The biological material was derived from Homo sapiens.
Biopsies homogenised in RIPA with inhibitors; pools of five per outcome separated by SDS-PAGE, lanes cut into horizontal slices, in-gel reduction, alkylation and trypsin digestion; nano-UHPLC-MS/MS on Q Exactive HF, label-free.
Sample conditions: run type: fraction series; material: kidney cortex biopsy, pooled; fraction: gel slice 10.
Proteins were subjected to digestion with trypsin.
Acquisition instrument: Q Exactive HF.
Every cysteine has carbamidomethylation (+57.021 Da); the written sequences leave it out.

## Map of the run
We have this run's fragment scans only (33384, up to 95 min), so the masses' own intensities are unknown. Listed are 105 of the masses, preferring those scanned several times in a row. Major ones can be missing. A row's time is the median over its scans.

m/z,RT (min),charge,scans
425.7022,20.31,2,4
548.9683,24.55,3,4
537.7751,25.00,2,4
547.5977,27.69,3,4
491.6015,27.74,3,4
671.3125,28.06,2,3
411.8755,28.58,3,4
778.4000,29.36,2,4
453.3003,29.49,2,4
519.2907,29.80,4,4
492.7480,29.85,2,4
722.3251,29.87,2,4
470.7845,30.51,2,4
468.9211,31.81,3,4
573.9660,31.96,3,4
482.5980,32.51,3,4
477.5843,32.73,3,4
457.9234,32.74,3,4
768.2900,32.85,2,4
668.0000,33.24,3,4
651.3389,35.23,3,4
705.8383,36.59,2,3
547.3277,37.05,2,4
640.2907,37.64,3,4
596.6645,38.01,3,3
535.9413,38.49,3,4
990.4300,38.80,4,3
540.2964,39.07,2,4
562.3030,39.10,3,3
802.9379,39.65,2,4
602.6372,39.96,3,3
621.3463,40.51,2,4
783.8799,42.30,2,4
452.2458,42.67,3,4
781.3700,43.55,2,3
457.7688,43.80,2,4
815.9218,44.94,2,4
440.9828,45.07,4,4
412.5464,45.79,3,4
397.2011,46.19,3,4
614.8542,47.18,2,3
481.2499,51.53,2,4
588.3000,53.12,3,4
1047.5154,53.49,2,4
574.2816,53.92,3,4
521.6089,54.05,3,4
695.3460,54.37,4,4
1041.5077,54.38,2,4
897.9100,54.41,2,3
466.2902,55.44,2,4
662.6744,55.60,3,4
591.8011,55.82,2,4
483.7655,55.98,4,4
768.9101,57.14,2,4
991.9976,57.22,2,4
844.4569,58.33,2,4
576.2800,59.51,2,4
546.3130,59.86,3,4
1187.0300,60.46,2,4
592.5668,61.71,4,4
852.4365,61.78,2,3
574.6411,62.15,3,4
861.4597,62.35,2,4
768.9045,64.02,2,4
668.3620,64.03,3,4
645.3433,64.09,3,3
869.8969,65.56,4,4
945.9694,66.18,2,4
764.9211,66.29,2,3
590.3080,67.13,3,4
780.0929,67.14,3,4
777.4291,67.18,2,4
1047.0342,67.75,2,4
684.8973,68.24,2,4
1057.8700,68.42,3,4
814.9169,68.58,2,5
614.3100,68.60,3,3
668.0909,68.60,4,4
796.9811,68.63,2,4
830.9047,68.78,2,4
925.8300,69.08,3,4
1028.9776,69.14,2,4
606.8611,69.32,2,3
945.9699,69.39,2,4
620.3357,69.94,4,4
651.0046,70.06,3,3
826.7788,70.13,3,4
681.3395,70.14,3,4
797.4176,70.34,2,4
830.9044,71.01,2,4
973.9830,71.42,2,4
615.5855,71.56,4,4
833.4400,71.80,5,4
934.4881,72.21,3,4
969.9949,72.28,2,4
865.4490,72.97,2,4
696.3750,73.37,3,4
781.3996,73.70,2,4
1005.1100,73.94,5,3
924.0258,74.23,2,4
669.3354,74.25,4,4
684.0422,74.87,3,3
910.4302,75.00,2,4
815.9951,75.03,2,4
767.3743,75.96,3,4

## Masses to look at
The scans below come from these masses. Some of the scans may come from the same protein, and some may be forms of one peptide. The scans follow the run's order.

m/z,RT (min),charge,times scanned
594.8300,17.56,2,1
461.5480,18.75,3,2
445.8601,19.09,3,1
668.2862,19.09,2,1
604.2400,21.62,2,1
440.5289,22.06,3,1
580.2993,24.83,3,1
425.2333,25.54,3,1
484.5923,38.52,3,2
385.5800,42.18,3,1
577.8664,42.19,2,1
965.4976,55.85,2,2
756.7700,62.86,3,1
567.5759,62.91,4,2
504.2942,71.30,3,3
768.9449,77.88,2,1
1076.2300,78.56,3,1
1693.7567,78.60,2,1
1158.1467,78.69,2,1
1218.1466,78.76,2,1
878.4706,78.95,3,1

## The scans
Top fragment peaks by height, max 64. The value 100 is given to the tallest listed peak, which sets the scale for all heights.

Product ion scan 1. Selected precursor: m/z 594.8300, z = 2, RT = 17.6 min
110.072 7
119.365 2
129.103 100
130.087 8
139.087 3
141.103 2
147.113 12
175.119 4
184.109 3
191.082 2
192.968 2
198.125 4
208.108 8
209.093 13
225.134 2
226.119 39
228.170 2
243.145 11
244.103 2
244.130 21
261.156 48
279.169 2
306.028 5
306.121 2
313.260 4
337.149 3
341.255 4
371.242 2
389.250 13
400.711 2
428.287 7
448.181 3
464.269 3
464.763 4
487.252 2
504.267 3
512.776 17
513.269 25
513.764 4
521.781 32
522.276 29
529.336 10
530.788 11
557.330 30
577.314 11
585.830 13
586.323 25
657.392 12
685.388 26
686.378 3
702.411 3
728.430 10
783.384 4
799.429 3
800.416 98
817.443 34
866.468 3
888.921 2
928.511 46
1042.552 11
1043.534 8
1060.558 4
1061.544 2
Shortlist:
1. GK(me3)ISEQDKNK (very likely, 90%)
Source protein: Heat shock-related 70 kDa protein 2 (HSPA2, P54652)
Annotated peaks:
| m/z | ion |
|---|---|
| 147.11 | y1 |
| 261.16 | y2 |
| 389.25 | y3 |
| 228.17 | b2 |
| 341.26 | b3 |
| 428.29 | b4 |
| 557.33 | b5 |
| 279.17 | b5^2 |
| 685.39 | b6 |
| 800.42 | b7 |
| 400.71 | b7^2 |
| 928.51 | b8 |
| 464.76 | b8^2 |
| 1042.55 | b9 |
| 521.78 | b9^2 |
| 129.10 | y1-H2O |
| 130.09 | y1-NH3 |
| 243.15 | y2-H2O |
| 244.13 | y2-NH3 |
| 371.24 | y3-H2O |
| 487.25 | y4-NH3 |
| 783.38 | b7-NH3 |
| 512.78 | b9-H2O^2 |
| 513.27 | b9-NH3^2 |
| 313.26 | a3 |
| 529.34 | a5 |
| 657.39 | a6 |
| 585.83 | parent-H2O^2 |
| 586.32 | parent-NH3^2 |

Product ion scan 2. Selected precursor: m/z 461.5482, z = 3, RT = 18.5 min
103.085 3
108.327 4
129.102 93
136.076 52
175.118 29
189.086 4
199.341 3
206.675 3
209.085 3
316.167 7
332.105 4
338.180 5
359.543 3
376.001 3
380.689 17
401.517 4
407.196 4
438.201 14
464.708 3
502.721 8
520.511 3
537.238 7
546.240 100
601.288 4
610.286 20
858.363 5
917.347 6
Shortlist:
1. YKSEDEANRDR (near certain, 99%)
Source protein: Heat shock-related 70 kDa protein 2 (HSPA2, P54652)
Annotated peaks:
| m/z | ion |
|---|---|
| 175.12 | y1 |
| 316.17 | y5^2 |
| 380.69 | y6^2 |
| 438.20 | y7^2 |
| 502.72 | y8^2 |
| 546.24 | y9^2 |
| 610.29 | y10^2 |
| 407.20 | y10^3 |
| 858.36 | y7-NH3 |
| 537.24 | y9-H2O^2 |
| 601.29 | y10-H2O^2 |
| 136.08 | immonium Y |

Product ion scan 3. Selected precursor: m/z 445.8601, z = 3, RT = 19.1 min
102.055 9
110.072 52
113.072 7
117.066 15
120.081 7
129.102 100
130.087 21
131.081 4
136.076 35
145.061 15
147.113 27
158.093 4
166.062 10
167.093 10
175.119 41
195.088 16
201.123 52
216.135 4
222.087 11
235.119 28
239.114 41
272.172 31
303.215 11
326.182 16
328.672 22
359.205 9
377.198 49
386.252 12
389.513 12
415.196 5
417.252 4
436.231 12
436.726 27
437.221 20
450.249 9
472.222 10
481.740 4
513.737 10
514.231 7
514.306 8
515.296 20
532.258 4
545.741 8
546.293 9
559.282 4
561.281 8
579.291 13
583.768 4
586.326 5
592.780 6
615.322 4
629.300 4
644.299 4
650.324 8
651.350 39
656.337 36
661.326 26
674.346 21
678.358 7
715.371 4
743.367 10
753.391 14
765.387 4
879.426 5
Shortlist:
1. SGTM(ox)NSYEM(ox)RK (near certain, 99%)
Source protein: Calpain-2 catalytic subunit (CAPN2, P17655)
Annotated peaks:
| m/z | ion |
|---|---|
| 147.11 | y1 |
| 303.22 | y2 |
| 450.25 | y3 |
| 579.29 | y4 |
| 415.20 | y6^2 |
| 472.22 | y7^2 |
| 545.74 | y8^2 |
| 145.06 | b2 |
| 129.10 | y1-H2O |
| 130.09 | y1-NH3 |
| 386.25 | y3-CH4SO |
| 515.30 | y4-CH4SO |
| 561.28 | y4-H2O |
| 678.36 | y5-CH4SO |
| 765.39 | y6-CH4SO |
| 513.74 | y8-CH4SO^2 |
| 117.07 | a2 |
| 102.06 | immonium E |
| 136.08 | immonium Y |

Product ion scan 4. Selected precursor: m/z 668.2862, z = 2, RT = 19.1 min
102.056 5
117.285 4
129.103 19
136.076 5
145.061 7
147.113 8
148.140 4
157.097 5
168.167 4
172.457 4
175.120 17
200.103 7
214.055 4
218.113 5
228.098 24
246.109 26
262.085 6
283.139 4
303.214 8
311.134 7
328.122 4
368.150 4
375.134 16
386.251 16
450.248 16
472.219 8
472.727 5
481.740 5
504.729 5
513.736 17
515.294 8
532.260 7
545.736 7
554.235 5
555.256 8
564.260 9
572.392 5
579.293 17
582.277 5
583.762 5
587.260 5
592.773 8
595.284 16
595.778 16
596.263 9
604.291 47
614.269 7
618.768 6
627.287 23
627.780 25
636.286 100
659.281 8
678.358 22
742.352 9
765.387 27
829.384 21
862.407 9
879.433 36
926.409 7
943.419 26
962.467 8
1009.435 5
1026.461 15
Same neutral mass as scan 3, in a different charge state and at about the same time. The peaks in common include that scan's b2, y1, y2, y3, y4, y7^2 and y8^2.
Shortlist:
1. SGTM(ox)NSYEM(ox)RK (near certain, 99%)
Source protein: Calpain-2 catalytic subunit (CAPN2, P17655)
Annotated peaks:
| m/z | ion |
|---|---|
| 147.11 | y1 |
| 303.21 | y2 |
| 450.25 | y3 |
| 579.29 | y4 |
| 742.35 | y5 |
| 829.38 | y6 |
| 943.42 | y7 |
| 472.22 | y7^2 |
| 545.74 | y8^2 |
| 596.26 | y9^2 |
| 145.06 | b2 |
| 246.11 | b3 |
| 129.10 | y1-H2O |
| 386.25 | y3-CH4SO |
| 515.29 | y4-CH4SO |
| 678.36 | y5-CH4SO |
| 765.39 | y6-CH4SO |
| 879.43 | y7-CH4SO |
| 926.41 | y7-NH3 |
| 1026.46 | y8-CH4SO |
| 513.74 | y8-CH4SO^2 |
| 564.26 | y9-CH4SO^2 |
| 587.26 | y9-H2O^2 |
| 228.10 | b3-H2O |
| 375.13 | b4-H2O |
| 218.11 | a3 |
| 636.29 | parent-CH4SO^2 |
| 659.28 | parent-H2O^2 |
| 102.06 | immonium E |
| 136.08 | immonium Y |

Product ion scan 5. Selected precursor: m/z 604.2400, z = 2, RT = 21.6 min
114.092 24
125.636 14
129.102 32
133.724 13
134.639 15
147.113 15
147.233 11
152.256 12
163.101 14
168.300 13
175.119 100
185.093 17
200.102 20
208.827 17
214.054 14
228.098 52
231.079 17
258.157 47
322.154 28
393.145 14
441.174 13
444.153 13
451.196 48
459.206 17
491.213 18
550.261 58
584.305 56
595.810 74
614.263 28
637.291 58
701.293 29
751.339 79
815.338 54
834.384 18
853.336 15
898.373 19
Compared with scan 4, the neutral mass is about 128.09 Da lighter. Moved by the same mass: scan 4's y2 to 175.12 (y1 here), y3 to 322.15 (y2 here), y4 to 451.20 (y3 here), y5 to 614.26 (y4 here), y6 to 701.29 (y5 here).
Shortlist:
1. SGTM(ox)NSYEM(ox)R (near certain, 99%)
Source protein: Calpain-2 catalytic subunit (CAPN2, P17655)
Annotated peaks:
| m/z | ion |
|---|---|
| 175.12 | y1 |
| 322.15 | y2 |
| 451.20 | y3 |
| 614.26 | y4 |
| 701.29 | y5 |
| 815.34 | y6 |
| 393.15 | b4 |
| 258.16 | y2-CH4SO |
| 550.26 | y4-CH4SO |
| 637.29 | y5-CH4SO |
| 751.34 | y6-CH4SO |
| 898.37 | y7-CH4SO |
| 228.10 | b3-H2O |

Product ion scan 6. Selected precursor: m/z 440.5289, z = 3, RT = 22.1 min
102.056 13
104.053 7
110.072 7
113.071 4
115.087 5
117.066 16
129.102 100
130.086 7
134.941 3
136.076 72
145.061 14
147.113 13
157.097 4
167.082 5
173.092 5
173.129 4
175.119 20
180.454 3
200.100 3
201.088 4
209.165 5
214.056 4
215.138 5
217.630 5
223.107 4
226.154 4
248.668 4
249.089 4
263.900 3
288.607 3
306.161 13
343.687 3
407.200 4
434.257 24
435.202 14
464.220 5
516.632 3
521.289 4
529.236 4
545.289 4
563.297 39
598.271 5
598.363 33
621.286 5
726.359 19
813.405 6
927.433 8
Relative to scan 4, this peptide measures about 15.99 Da lighter. Recurring here: scan 4's b2 and y1. Shifted by that mass, divided by the ion's charge: that scan's y3 to 434.26, y4 to 563.30, y5 to 726.36, y7 to 927.43, y7^2 to 464.22.
Shortlist:
1. SGTM(ox)NSYEMRK (near certain, 99%)
Source protein: Calpain-2 catalytic subunit (CAPN2, P17655)
Annotated peaks:
| m/z | ion |
|---|---|
| 147.11 | y1 |
| 434.26 | y3 |
| 217.63 | y3^2 |
| 563.30 | y4 |
| 726.36 | y5 |
| 407.20 | y6^2 |
| 927.43 | y7 |
| 464.22 | y7^2 |
| 145.06 | b2 |
| 129.10 | y1-H2O |
| 130.09 | y1-NH3 |
| 545.29 | y4-H2O |
| 117.07 | a2 |
| 249.09 | int. TM(ox) |
| 102.06 | immonium E |
| 104.05 | immonium M |
| 136.08 | immonium Y |

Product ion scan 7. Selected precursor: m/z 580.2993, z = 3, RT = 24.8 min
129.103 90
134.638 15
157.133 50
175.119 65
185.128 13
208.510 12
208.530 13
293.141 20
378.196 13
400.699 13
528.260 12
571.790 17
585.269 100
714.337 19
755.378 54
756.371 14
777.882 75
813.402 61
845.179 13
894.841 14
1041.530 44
Shortlist: unassigned

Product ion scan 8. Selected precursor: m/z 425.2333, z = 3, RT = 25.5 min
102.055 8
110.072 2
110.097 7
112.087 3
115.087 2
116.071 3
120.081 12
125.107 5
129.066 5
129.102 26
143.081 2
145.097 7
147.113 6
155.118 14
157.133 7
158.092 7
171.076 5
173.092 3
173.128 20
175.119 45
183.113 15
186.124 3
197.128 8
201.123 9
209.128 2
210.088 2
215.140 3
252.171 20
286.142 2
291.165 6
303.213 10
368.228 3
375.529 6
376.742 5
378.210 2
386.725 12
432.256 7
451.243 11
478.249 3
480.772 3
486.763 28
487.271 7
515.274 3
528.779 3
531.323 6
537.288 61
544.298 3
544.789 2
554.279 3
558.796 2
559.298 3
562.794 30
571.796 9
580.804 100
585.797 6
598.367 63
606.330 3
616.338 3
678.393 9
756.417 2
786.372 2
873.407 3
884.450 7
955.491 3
Shortlist:
1. LSTAEREQALR (near certain, 99%)
Source protein: Coiled-coil domain-containing protein 22 (CCDC22, O60826)
Annotated peaks:
| m/z | ion |
|---|---|
| 175.12 | y1 |
| 616.34 | y5 |
| 386.73 | y6^2 |
| 451.24 | y7^2 |
| 486.76 | y8^2 |
| 537.29 | y9^2 |
| 580.80 | y10^2 |
| 201.12 | b2 |
| 158.09 | y1-NH3 |
| 378.21 | y6-NH3^2 |
| 884.45 | y7-NH3 |
| 955.49 | y8-NH3 |
| 478.25 | y8-NH3^2 |
| 528.78 | y9-NH3^2 |
| 571.80 | y10-H2O^2 |
| 183.11 | b2-H2O |
| 173.13 | a2 |
| 145.10 | int. TA-CO |
| 173.09 | int. TA |
| 102.06 | immonium E |
| 112.09 | immonium R-NH3 |

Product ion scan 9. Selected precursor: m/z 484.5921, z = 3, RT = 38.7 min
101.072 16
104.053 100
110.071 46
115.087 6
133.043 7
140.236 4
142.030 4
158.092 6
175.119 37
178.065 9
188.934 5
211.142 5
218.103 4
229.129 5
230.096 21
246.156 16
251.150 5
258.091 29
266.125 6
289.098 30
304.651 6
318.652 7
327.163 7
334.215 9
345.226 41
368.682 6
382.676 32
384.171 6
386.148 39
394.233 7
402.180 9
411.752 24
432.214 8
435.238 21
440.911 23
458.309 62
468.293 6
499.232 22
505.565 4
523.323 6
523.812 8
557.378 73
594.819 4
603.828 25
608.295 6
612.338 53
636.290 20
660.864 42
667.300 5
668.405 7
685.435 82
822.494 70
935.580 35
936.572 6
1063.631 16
Shortlist:
1. MPCQLHQVIVAR (near certain, 99%)
Source protein: Calpain-2 catalytic subunit (CAPN2, P17655)
Annotated peaks:
| m/z | ion |
|---|---|
| 175.12 | y1 |
| 246.16 | y2 |
| 345.23 | y3 |
| 458.31 | y4 |
| 557.38 | y5 |
| 685.44 | y6 |
| 822.49 | y7 |
| 411.75 | y7^2 |
| 935.58 | y8 |
| 468.29 | y8^2 |
| 1063.63 | y9 |
| 612.34 | y10^2 |
| 660.86 | y11^2 |
| 440.91 | y11^3 |
| 384.17 | b6^2 |
| 158.09 | y1-NH3 |
| 229.13 | y2-NH3 |
| 668.41 | y6-NH3 |
| 523.81 | y9-NH3^2 |
| 603.83 | y10-NH3^2 |
| 230.10 | int. PC-CO |
| 251.15 | int. LH |
| 258.09 | int. PC |
| 266.13 | int. HQ |
| 289.10 | int. CQ |
| 386.15 | int. PCQ |
| 402.18 | int. CQL |
| 499.23 | int. PCQL |
| 636.29 | int. PCQLH |
| 101.07 | immonium Q |
| 104.05 | immonium M |
| 110.07 | immonium H |
| 133.04 | immonium C(cam) |

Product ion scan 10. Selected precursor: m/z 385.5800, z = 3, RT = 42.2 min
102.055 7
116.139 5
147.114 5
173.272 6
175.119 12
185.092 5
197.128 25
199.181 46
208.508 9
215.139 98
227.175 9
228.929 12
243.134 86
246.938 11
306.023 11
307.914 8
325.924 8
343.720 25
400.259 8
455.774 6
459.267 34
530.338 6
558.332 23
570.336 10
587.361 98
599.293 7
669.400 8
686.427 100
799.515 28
Shortlist:
1. ILEIVGNIRK (near certain, 99%)
Source protein: Coiled-coil domain-containing protein 22 (CCDC22, O60826)
Annotated peaks:
| m/z | ion |
|---|---|
| 147.11 | y1 |
| 530.34 | y4 |
| 587.36 | y5 |
| 686.43 | y6 |
| 343.72 | y6^2 |
| 799.52 | y7 |
| 400.26 | y7^2 |
| 227.18 | b2 |
| 570.34 | y5-NH3 |
| 669.40 | y6-NH3 |
| 455.77 | y8-H2O^2 |
| 199.18 | a2 |
| 215.14 | int. LE-CO |
| 243.13 | int. LE |
| 102.06 | immonium E |

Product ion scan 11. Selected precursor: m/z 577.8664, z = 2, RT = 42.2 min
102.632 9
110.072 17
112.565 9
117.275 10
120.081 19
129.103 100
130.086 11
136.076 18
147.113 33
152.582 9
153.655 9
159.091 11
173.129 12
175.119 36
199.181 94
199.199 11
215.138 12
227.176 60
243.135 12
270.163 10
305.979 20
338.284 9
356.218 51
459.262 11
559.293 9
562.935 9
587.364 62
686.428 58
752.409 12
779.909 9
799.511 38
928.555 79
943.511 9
Same neutral mass as scan 10, in a different charge state and at about the same time. Shared peaks include scan 10's b2, y1, y5, y6 and y7.
Shortlist:
1. ILEIVGNIRK (near certain, 99%)
Source protein: Coiled-coil domain-containing protein 22 (CCDC22, O60826)
Annotated peaks:
| m/z | ion |
|---|---|
| 147.11 | y1 |
| 587.36 | y5 |
| 686.43 | y6 |
| 799.51 | y7 |
| 928.56 | y8 |
| 227.18 | b2 |
| 356.22 | b3 |
| 129.10 | y1-H2O |
| 130.09 | y1-NH3 |
| 199.18 | a2 |
| 215.14 | int. LE-CO |
| 243.14 | int. LE |

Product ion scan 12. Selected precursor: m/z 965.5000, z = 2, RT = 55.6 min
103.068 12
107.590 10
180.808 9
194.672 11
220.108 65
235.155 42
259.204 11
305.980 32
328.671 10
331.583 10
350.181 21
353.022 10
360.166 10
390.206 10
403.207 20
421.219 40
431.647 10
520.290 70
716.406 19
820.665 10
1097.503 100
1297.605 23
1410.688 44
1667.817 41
Shortlist:
1. (+26)-VHSAVITVPAYFNDSQR (toss-up, 40%)
Source protein: Heat shock-related 70 kDa protein 2 (HSPA2, P54652), if the peptide is right
Annotated peaks:
| m/z | ion |
|---|---|
| 390.21 | y3 |
| 1097.50 | y9 |
| 1297.61 | y11 |
| 1410.69 | y12 |
| 1667.82 | y15 |
| 350.18 | b3 |
| 421.22 | b4 |
| 520.29 | b5 |
| 403.21 | b4-H2O |
| 716.41 | b7-H2O |
| 235.16 | a2 |

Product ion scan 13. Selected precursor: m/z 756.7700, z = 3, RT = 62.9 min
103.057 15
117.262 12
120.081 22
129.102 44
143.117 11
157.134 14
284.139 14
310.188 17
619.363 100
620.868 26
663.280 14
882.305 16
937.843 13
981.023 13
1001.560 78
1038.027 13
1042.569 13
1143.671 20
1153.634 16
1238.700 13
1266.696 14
Shortlist:
1. AIGSQIRDQLALPWVPPHLR picked at isotope +1 (toss-up, 60%)
Source protein: Coiled-coil domain-containing protein 22 (CCDC22, O60826), if the peptide is right
Annotated peaks:
| m/z | ion |
|---|---|
| 619.36 | y5 |
| 310.19 | y5^2 |
| 1001.56 | y8 |
| 1153.63 | b11 |
| 1266.70 | b12 |
| 157.13 | a2 |
| 284.14 | int. PW |

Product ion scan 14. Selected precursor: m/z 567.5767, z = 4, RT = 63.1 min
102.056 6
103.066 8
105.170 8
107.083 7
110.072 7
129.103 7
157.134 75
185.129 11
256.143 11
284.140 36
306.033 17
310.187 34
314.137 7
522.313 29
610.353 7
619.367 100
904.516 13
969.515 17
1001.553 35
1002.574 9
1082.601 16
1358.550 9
Shortlist:
1. AIGSQIRDQLALPWVPPHLR (very likely, 90%)
Source protein: Coiled-coil domain-containing protein 22 (CCDC22, O60826)
Annotated peaks:
| m/z | ion |
|---|---|
| 522.31 | y4 |
| 619.37 | y5 |
| 310.19 | y5^2 |
| 904.52 | y7 |
| 1001.55 | y8 |
| 185.13 | b2 |
| 969.52 | b9 |
| 1082.60 | b10 |
| 157.13 | a2 |
| 256.14 | int. PW-CO |
| 284.14 | int. PW |
| 110.07 | immonium H |

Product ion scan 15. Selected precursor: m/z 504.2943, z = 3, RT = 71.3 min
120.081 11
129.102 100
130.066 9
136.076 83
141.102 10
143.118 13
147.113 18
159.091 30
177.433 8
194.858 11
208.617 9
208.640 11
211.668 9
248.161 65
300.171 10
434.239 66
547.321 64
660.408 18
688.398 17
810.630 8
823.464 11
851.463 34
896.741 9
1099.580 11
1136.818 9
Shortlist:
1. LGLKEFYILWTK (near certain, 99%)
Source protein: Calpain-2 catalytic subunit (CAPN2, P17655)
Annotated peaks:
| m/z | ion |
|---|---|
| 147.11 | y1 |
| 248.16 | y2 |
| 434.24 | y3 |
| 547.32 | y4 |
| 660.41 | y5 |
| 823.46 | y6 |
| 1099.58 | y8 |
| 688.40 | b6 |
| 851.46 | b7 |
| 129.10 | y1-H2O |
| 208.62 | y3-H2O^2 |
| 143.12 | a2 |
| 300.17 | int. LW |
| 120.08 | immonium F |
| 136.08 | immonium Y |
| 159.09 | immonium W |

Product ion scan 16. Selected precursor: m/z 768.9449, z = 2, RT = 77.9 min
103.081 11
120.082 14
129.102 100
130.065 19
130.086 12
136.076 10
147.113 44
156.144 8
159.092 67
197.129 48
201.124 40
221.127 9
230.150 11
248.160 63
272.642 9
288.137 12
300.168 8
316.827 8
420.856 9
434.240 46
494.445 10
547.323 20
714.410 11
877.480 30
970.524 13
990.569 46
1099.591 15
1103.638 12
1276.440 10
Compared with scan 15, this peptide measures about 26.01 Da heavier. The peaks in common include scan 15's y1, y2, y3, y4 and y8. Moved by the same mass: that scan's b6 to 714.41, b7 to 877.48.
Shortlist:
1. (+26)-LGLKEFYILWTK (likely, 75%)
Source protein: Calpain-2 catalytic subunit (CAPN2, P17655), if the peptide is right
Annotated peaks:
| m/z | ion |
|---|---|
| 147.11 | y1 |
| 248.16 | y2 |
| 434.24 | y3 |
| 547.32 | y4 |
| 970.52 | y7 |
| 1099.59 | y8 |
| 197.13 | b2 |
| 714.41 | b6 |
| 877.48 | b7 |
| 990.57 | b8 |
| 1103.64 | b9 |
| 129.10 | y1-H2O |
| 130.09 | y1-NH3 |
| 230.15 | y2-H2O |
| 288.14 | int. WT |
| 300.17 | int. LW |
| 120.08 | immonium F |
| 136.08 | immonium Y |
| 159.09 | immonium W |

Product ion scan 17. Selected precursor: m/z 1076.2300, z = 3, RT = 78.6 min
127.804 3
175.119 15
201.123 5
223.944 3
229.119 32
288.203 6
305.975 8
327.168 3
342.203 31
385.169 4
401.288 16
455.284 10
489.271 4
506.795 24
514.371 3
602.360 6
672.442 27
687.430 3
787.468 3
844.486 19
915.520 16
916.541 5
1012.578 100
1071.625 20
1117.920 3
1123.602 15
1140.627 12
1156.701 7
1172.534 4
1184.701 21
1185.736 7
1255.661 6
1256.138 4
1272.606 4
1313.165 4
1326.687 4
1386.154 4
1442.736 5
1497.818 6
Shortlist:
1. DLLLFLAERLPTDASEDADQPAGDSAILLR picked at isotope +1 (near certain, 99%)
Source protein: Coiled-coil domain-containing protein 22 (CCDC22, O60826)
Annotated peaks:
| m/z | ion |
|---|---|
| 175.12 | y1 |
| 288.20 | y2 |
| 401.29 | y3 |
| 514.37 | y4 |
| 672.44 | y6 |
| 787.47 | y7 |
| 844.49 | y8 |
| 1012.58 | y10 |
| 506.80 | y10^2 |
| 1140.63 | y11 |
| 1255.66 | y12 |
| 1326.69 | y13 |
| 1256.14 | y24^2 |
| 1442.74 | y27^2 |
| 229.12 | b2 |
| 342.20 | b3 |
| 455.28 | b4 |
| 602.36 | b5 |
| 915.52 | b8 |
| 1071.63 | b9 |
| 1184.70 | b10 |
| 1497.82 | b13 |
| 1123.60 | y11-NH3 |
| 201.12 | a2 |

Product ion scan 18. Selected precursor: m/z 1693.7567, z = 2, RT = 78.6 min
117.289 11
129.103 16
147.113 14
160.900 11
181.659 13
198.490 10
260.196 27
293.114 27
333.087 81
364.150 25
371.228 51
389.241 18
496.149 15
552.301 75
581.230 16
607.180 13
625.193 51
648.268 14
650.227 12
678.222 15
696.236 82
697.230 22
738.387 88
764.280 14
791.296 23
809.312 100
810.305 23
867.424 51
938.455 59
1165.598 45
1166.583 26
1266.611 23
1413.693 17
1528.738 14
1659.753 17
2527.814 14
Shortlist:
1. IN(deam)GCYEALSGGATTEGFEDFTGGIAEWYELK (very likely, 90%)
Source protein: Calpain-2 catalytic subunit (CAPN2, P17655)
Annotated peaks:
| m/z | ion |
|---|---|
| 147.11 | y1 |
| 260.20 | y2 |
| 389.24 | y3 |
| 552.30 | y4 |
| 738.39 | y5 |
| 867.42 | y6 |
| 938.46 | y7 |
| 1165.60 | y10 |
| 1413.69 | y12 |
| 1528.74 | y13 |
| 809.31 | b7 |
| 129.10 | y1-H2O |
| 371.23 | y3-H2O |
| 791.30 | b7-H2O |
| 293.11 | int. YE |
| 333.09 | int. N(deam)GC |
| 364.15 | int. YEA |
| 496.15 | int. N(deam)GCY |

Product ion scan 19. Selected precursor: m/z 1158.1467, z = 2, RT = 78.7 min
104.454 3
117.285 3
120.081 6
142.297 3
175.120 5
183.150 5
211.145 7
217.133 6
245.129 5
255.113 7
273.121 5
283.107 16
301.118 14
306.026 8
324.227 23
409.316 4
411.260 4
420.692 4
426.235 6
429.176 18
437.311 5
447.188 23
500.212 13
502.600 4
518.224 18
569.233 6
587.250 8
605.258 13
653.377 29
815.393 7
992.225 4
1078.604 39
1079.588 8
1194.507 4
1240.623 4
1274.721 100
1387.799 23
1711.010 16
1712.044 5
Shortlist:
1. (ac)-EFQASPLLLPVPTQVPQPVGR (long shot, 30%)
Source protein: Coiled-coil domain-containing protein 22 (CCDC22, O60826), if the peptide is right
Annotated peaks:
| m/z | ion |
|---|---|
| 175.12 | y1 |
| 653.38 | y6 |
| 1078.60 | y10 |
| 1274.72 | y12 |
| 1387.80 | y13 |
| 1711.01 | y16 |
| 447.19 | b3 |
| 518.22 | b4 |
| 605.26 | b5 |
| 815.39 | b7 |
| 301.12 | b2-H2O |
| 429.18 | b3-H2O |
| 500.21 | b4-H2O |
| 587.25 | b5-H2O |
| 183.15 | int. PL-CO |
| 211.15 | int. PL |
| 324.23 | int. PLL |
| 411.26 | int. SPLL |
| 426.24 | int. VPTQ |
| 437.31 | int. PLLL |
| 120.08 | immonium F |

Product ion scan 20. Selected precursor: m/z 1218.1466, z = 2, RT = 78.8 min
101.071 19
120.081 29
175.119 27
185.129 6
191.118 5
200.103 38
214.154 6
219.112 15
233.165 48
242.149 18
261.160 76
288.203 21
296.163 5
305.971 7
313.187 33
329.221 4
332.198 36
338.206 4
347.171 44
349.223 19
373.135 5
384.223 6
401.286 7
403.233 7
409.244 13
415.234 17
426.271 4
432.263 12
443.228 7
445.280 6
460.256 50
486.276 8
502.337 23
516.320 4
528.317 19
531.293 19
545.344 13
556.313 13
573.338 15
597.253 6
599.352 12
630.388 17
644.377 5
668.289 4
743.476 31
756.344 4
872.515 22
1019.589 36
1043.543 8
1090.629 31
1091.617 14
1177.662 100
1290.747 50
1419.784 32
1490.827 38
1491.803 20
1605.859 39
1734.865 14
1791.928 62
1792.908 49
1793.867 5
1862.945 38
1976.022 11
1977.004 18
Shortlist:
1. LFAQLAGEDAEISAFELQTILR (near certain, 99%)
Source protein: Calpain-2 catalytic subunit (CAPN2, P17655)
Annotated peaks:
| m/z | ion |
|---|---|
| 175.12 | y1 |
| 288.20 | y2 |
| 401.29 | y3 |
| 502.34 | y4 |
| 630.39 | y5 |
| 743.48 | y6 |
| 872.52 | y7 |
| 1019.59 | y8 |
| 1090.63 | y9 |
| 1177.66 | y10 |
| 1290.75 | y11 |
| 1419.78 | y12 |
| 1490.83 | y13 |
| 1605.86 | y14 |
| 1734.87 | y15 |
| 1791.93 | y16 |
| 1862.95 | y17 |
| 1976.02 | y18 |
| 261.16 | b2 |
| 332.20 | b3 |
| 460.26 | b4 |
| 573.34 | b5 |
| 644.38 | b6 |
| 1043.54 | y19-H2O^2 |
| 443.23 | b4-NH3 |
| 556.31 | b5-NH3 |
| 233.17 | a2 |
| 432.26 | a4 |
| 545.34 | a5 |
| 185.13 | int. LA |
| 191.12 | int. FA-CO |
| 200.10 | int. AQ |
| 214.15 | int. QL-CO |
| 219.11 | int. FA |
| 242.15 | int. QL |
| 313.19 | int. AQL |
| 347.17 | int. FAQ |
| 373.14 | int. AGED |
| 384.22 | int. AQLA |
| 101.07 | immonium Q |
| 120.08 | immonium F |

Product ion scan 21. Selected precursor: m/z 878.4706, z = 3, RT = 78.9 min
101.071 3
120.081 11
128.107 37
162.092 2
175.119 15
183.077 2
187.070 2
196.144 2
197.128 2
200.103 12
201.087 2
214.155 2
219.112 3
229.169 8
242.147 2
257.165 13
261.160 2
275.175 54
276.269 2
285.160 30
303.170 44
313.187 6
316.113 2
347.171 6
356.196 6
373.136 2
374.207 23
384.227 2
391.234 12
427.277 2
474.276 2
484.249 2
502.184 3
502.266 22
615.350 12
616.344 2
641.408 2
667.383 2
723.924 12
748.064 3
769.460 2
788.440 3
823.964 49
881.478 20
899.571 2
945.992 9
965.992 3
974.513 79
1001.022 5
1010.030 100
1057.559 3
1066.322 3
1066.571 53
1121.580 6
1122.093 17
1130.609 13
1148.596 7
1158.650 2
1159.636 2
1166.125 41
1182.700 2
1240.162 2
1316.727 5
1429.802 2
Shortlist:
1. (ac)-LFAQLAGEDAEISAFELQTILRR (likely, 80%)
Source protein: Calpain-2 catalytic subunit (CAPN2, P17655), if the peptide is right
Annotated peaks:
| m/z | ion |
|---|---|
| 175.12 | y1 |
| 899.57 | y7 |
| 667.38 | y11^2 |
| 723.92 | y12^2 |
| 788.44 | y13^2 |
| 823.96 | y14^2 |
| 881.48 | y15^2 |
| 945.99 | y16^2 |
| 974.51 | y17^2 |
| 1010.03 | y18^2 |
| 1066.57 | y19^2 |
| 1130.61 | y20^2 |
| 1166.13 | y21^2 |
| 303.17 | b2 |
| 374.21 | b3 |
| 502.27 | b4 |
| 615.35 | b5 |
| 427.28 | y3-NH3 |
| 641.41 | y5-NH3 |
| 769.46 | y6-NH3 |
| 1316.73 | y11-NH3 |
| 965.99 | y17-NH3^2 |
| 1001.02 | y18-H2O^2 |
| 1057.56 | y19-H2O^2 |
| 1122.09 | y20-NH3^2 |
| 285.16 | b2-H2O |
| 356.20 | b3-H2O |
| 128.11 | a1 |
| 275.18 | a2 |
| 183.08 | int. AE-H2O |
| 187.07 | int. GE |
| 200.10 | int. AQ |
| 201.09 | int. AE |
| 219.11 | int. FA |
| 313.19 | int. AQL |
| 316.11 | int. EDA |
| 347.17 | int. FAQ |
| 373.14 | int. AGED |
| 384.23 | int. AQLA |
| 101.07 | immonium Q |
| 120.08 | immonium F |

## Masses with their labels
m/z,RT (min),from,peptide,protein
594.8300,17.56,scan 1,GK(me3)ISEQDKNK,HSPA2
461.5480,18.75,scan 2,YKSEDEANRDR,HSPA2
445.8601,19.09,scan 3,SGTM(ox)NSYEM(ox)RK,CAPN2
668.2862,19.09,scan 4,SGTM(ox)NSYEM(ox)RK,CAPN2
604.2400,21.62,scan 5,SGTM(ox)NSYEM(ox)R,CAPN2
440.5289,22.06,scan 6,SGTM(ox)NSYEMRK,CAPN2
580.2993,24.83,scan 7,unknown,-
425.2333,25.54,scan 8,LSTAEREQALR,CCDC22
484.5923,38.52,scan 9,MPCQLHQVIVAR,CAPN2
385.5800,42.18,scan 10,ILEIVGNIRK,CCDC22
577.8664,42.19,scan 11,ILEIVGNIRK,CCDC22
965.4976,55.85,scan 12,(+26)-VHSAVITVPAYFNDSQR (only a guess),"HSPA2, if the peptide is right"
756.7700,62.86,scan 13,AIGSQIRDQLALPWVPPHLR picked at isotope +1 (uncertain),"CCDC22, if the peptide is right"
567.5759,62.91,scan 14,AIGSQIRDQLALPWVPPHLR,CCDC22
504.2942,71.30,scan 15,LGLKEFYILWTK,CAPN2
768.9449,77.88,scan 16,(+26)-LGLKEFYILWTK (uncertain),"CAPN2, if the peptide is right"
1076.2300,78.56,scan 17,DLLLFLAERLPTDASEDADQPAGDSAILLR picked at isotope +1,CCDC22
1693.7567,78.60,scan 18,IN(deam)GCYEALSGGATTEGFEDFTGGIAEWYELK,CAPN2
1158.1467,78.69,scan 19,(ac)-EFQASPLLLPVPTQVPQPVGR (only a guess),"CCDC22, if the peptide is right"
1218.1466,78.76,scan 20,LFAQLAGEDAEISAFELQTILR,CAPN2
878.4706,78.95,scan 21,(ac)-LFAQLAGEDAEISAFELQTILRR (uncertain),"CAPN2, if the peptide is right"

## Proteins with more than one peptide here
- Scans 1 and 2: 2 peptides of Heat shock-related 70 kDa protein 2 (HSPA2, P54652). These scans cover residues 528-538 and 563-572 of its 639 residues. Scan 12 may belong here too.
- Scans 3, 4, 5, 6, 9, 15, 18 and 20: 6 peptides of Calpain-2 catalytic subunit (CAPN2, P17655). These scans cover residues 188-218, 537-558, 592-603, 619-629 and 638-649 of its 700 residues. Scans 16 and 21 may belong here too.
- Scans 8, 10, 11, 14 and 17: 4 peptides of Coiled-coil domain-containing protein 22 (CCDC22, O60826). These scans cover residues 99-148, 374-384 and 497-506 of its 627 residues. Scans 13 and 19 may belong here too.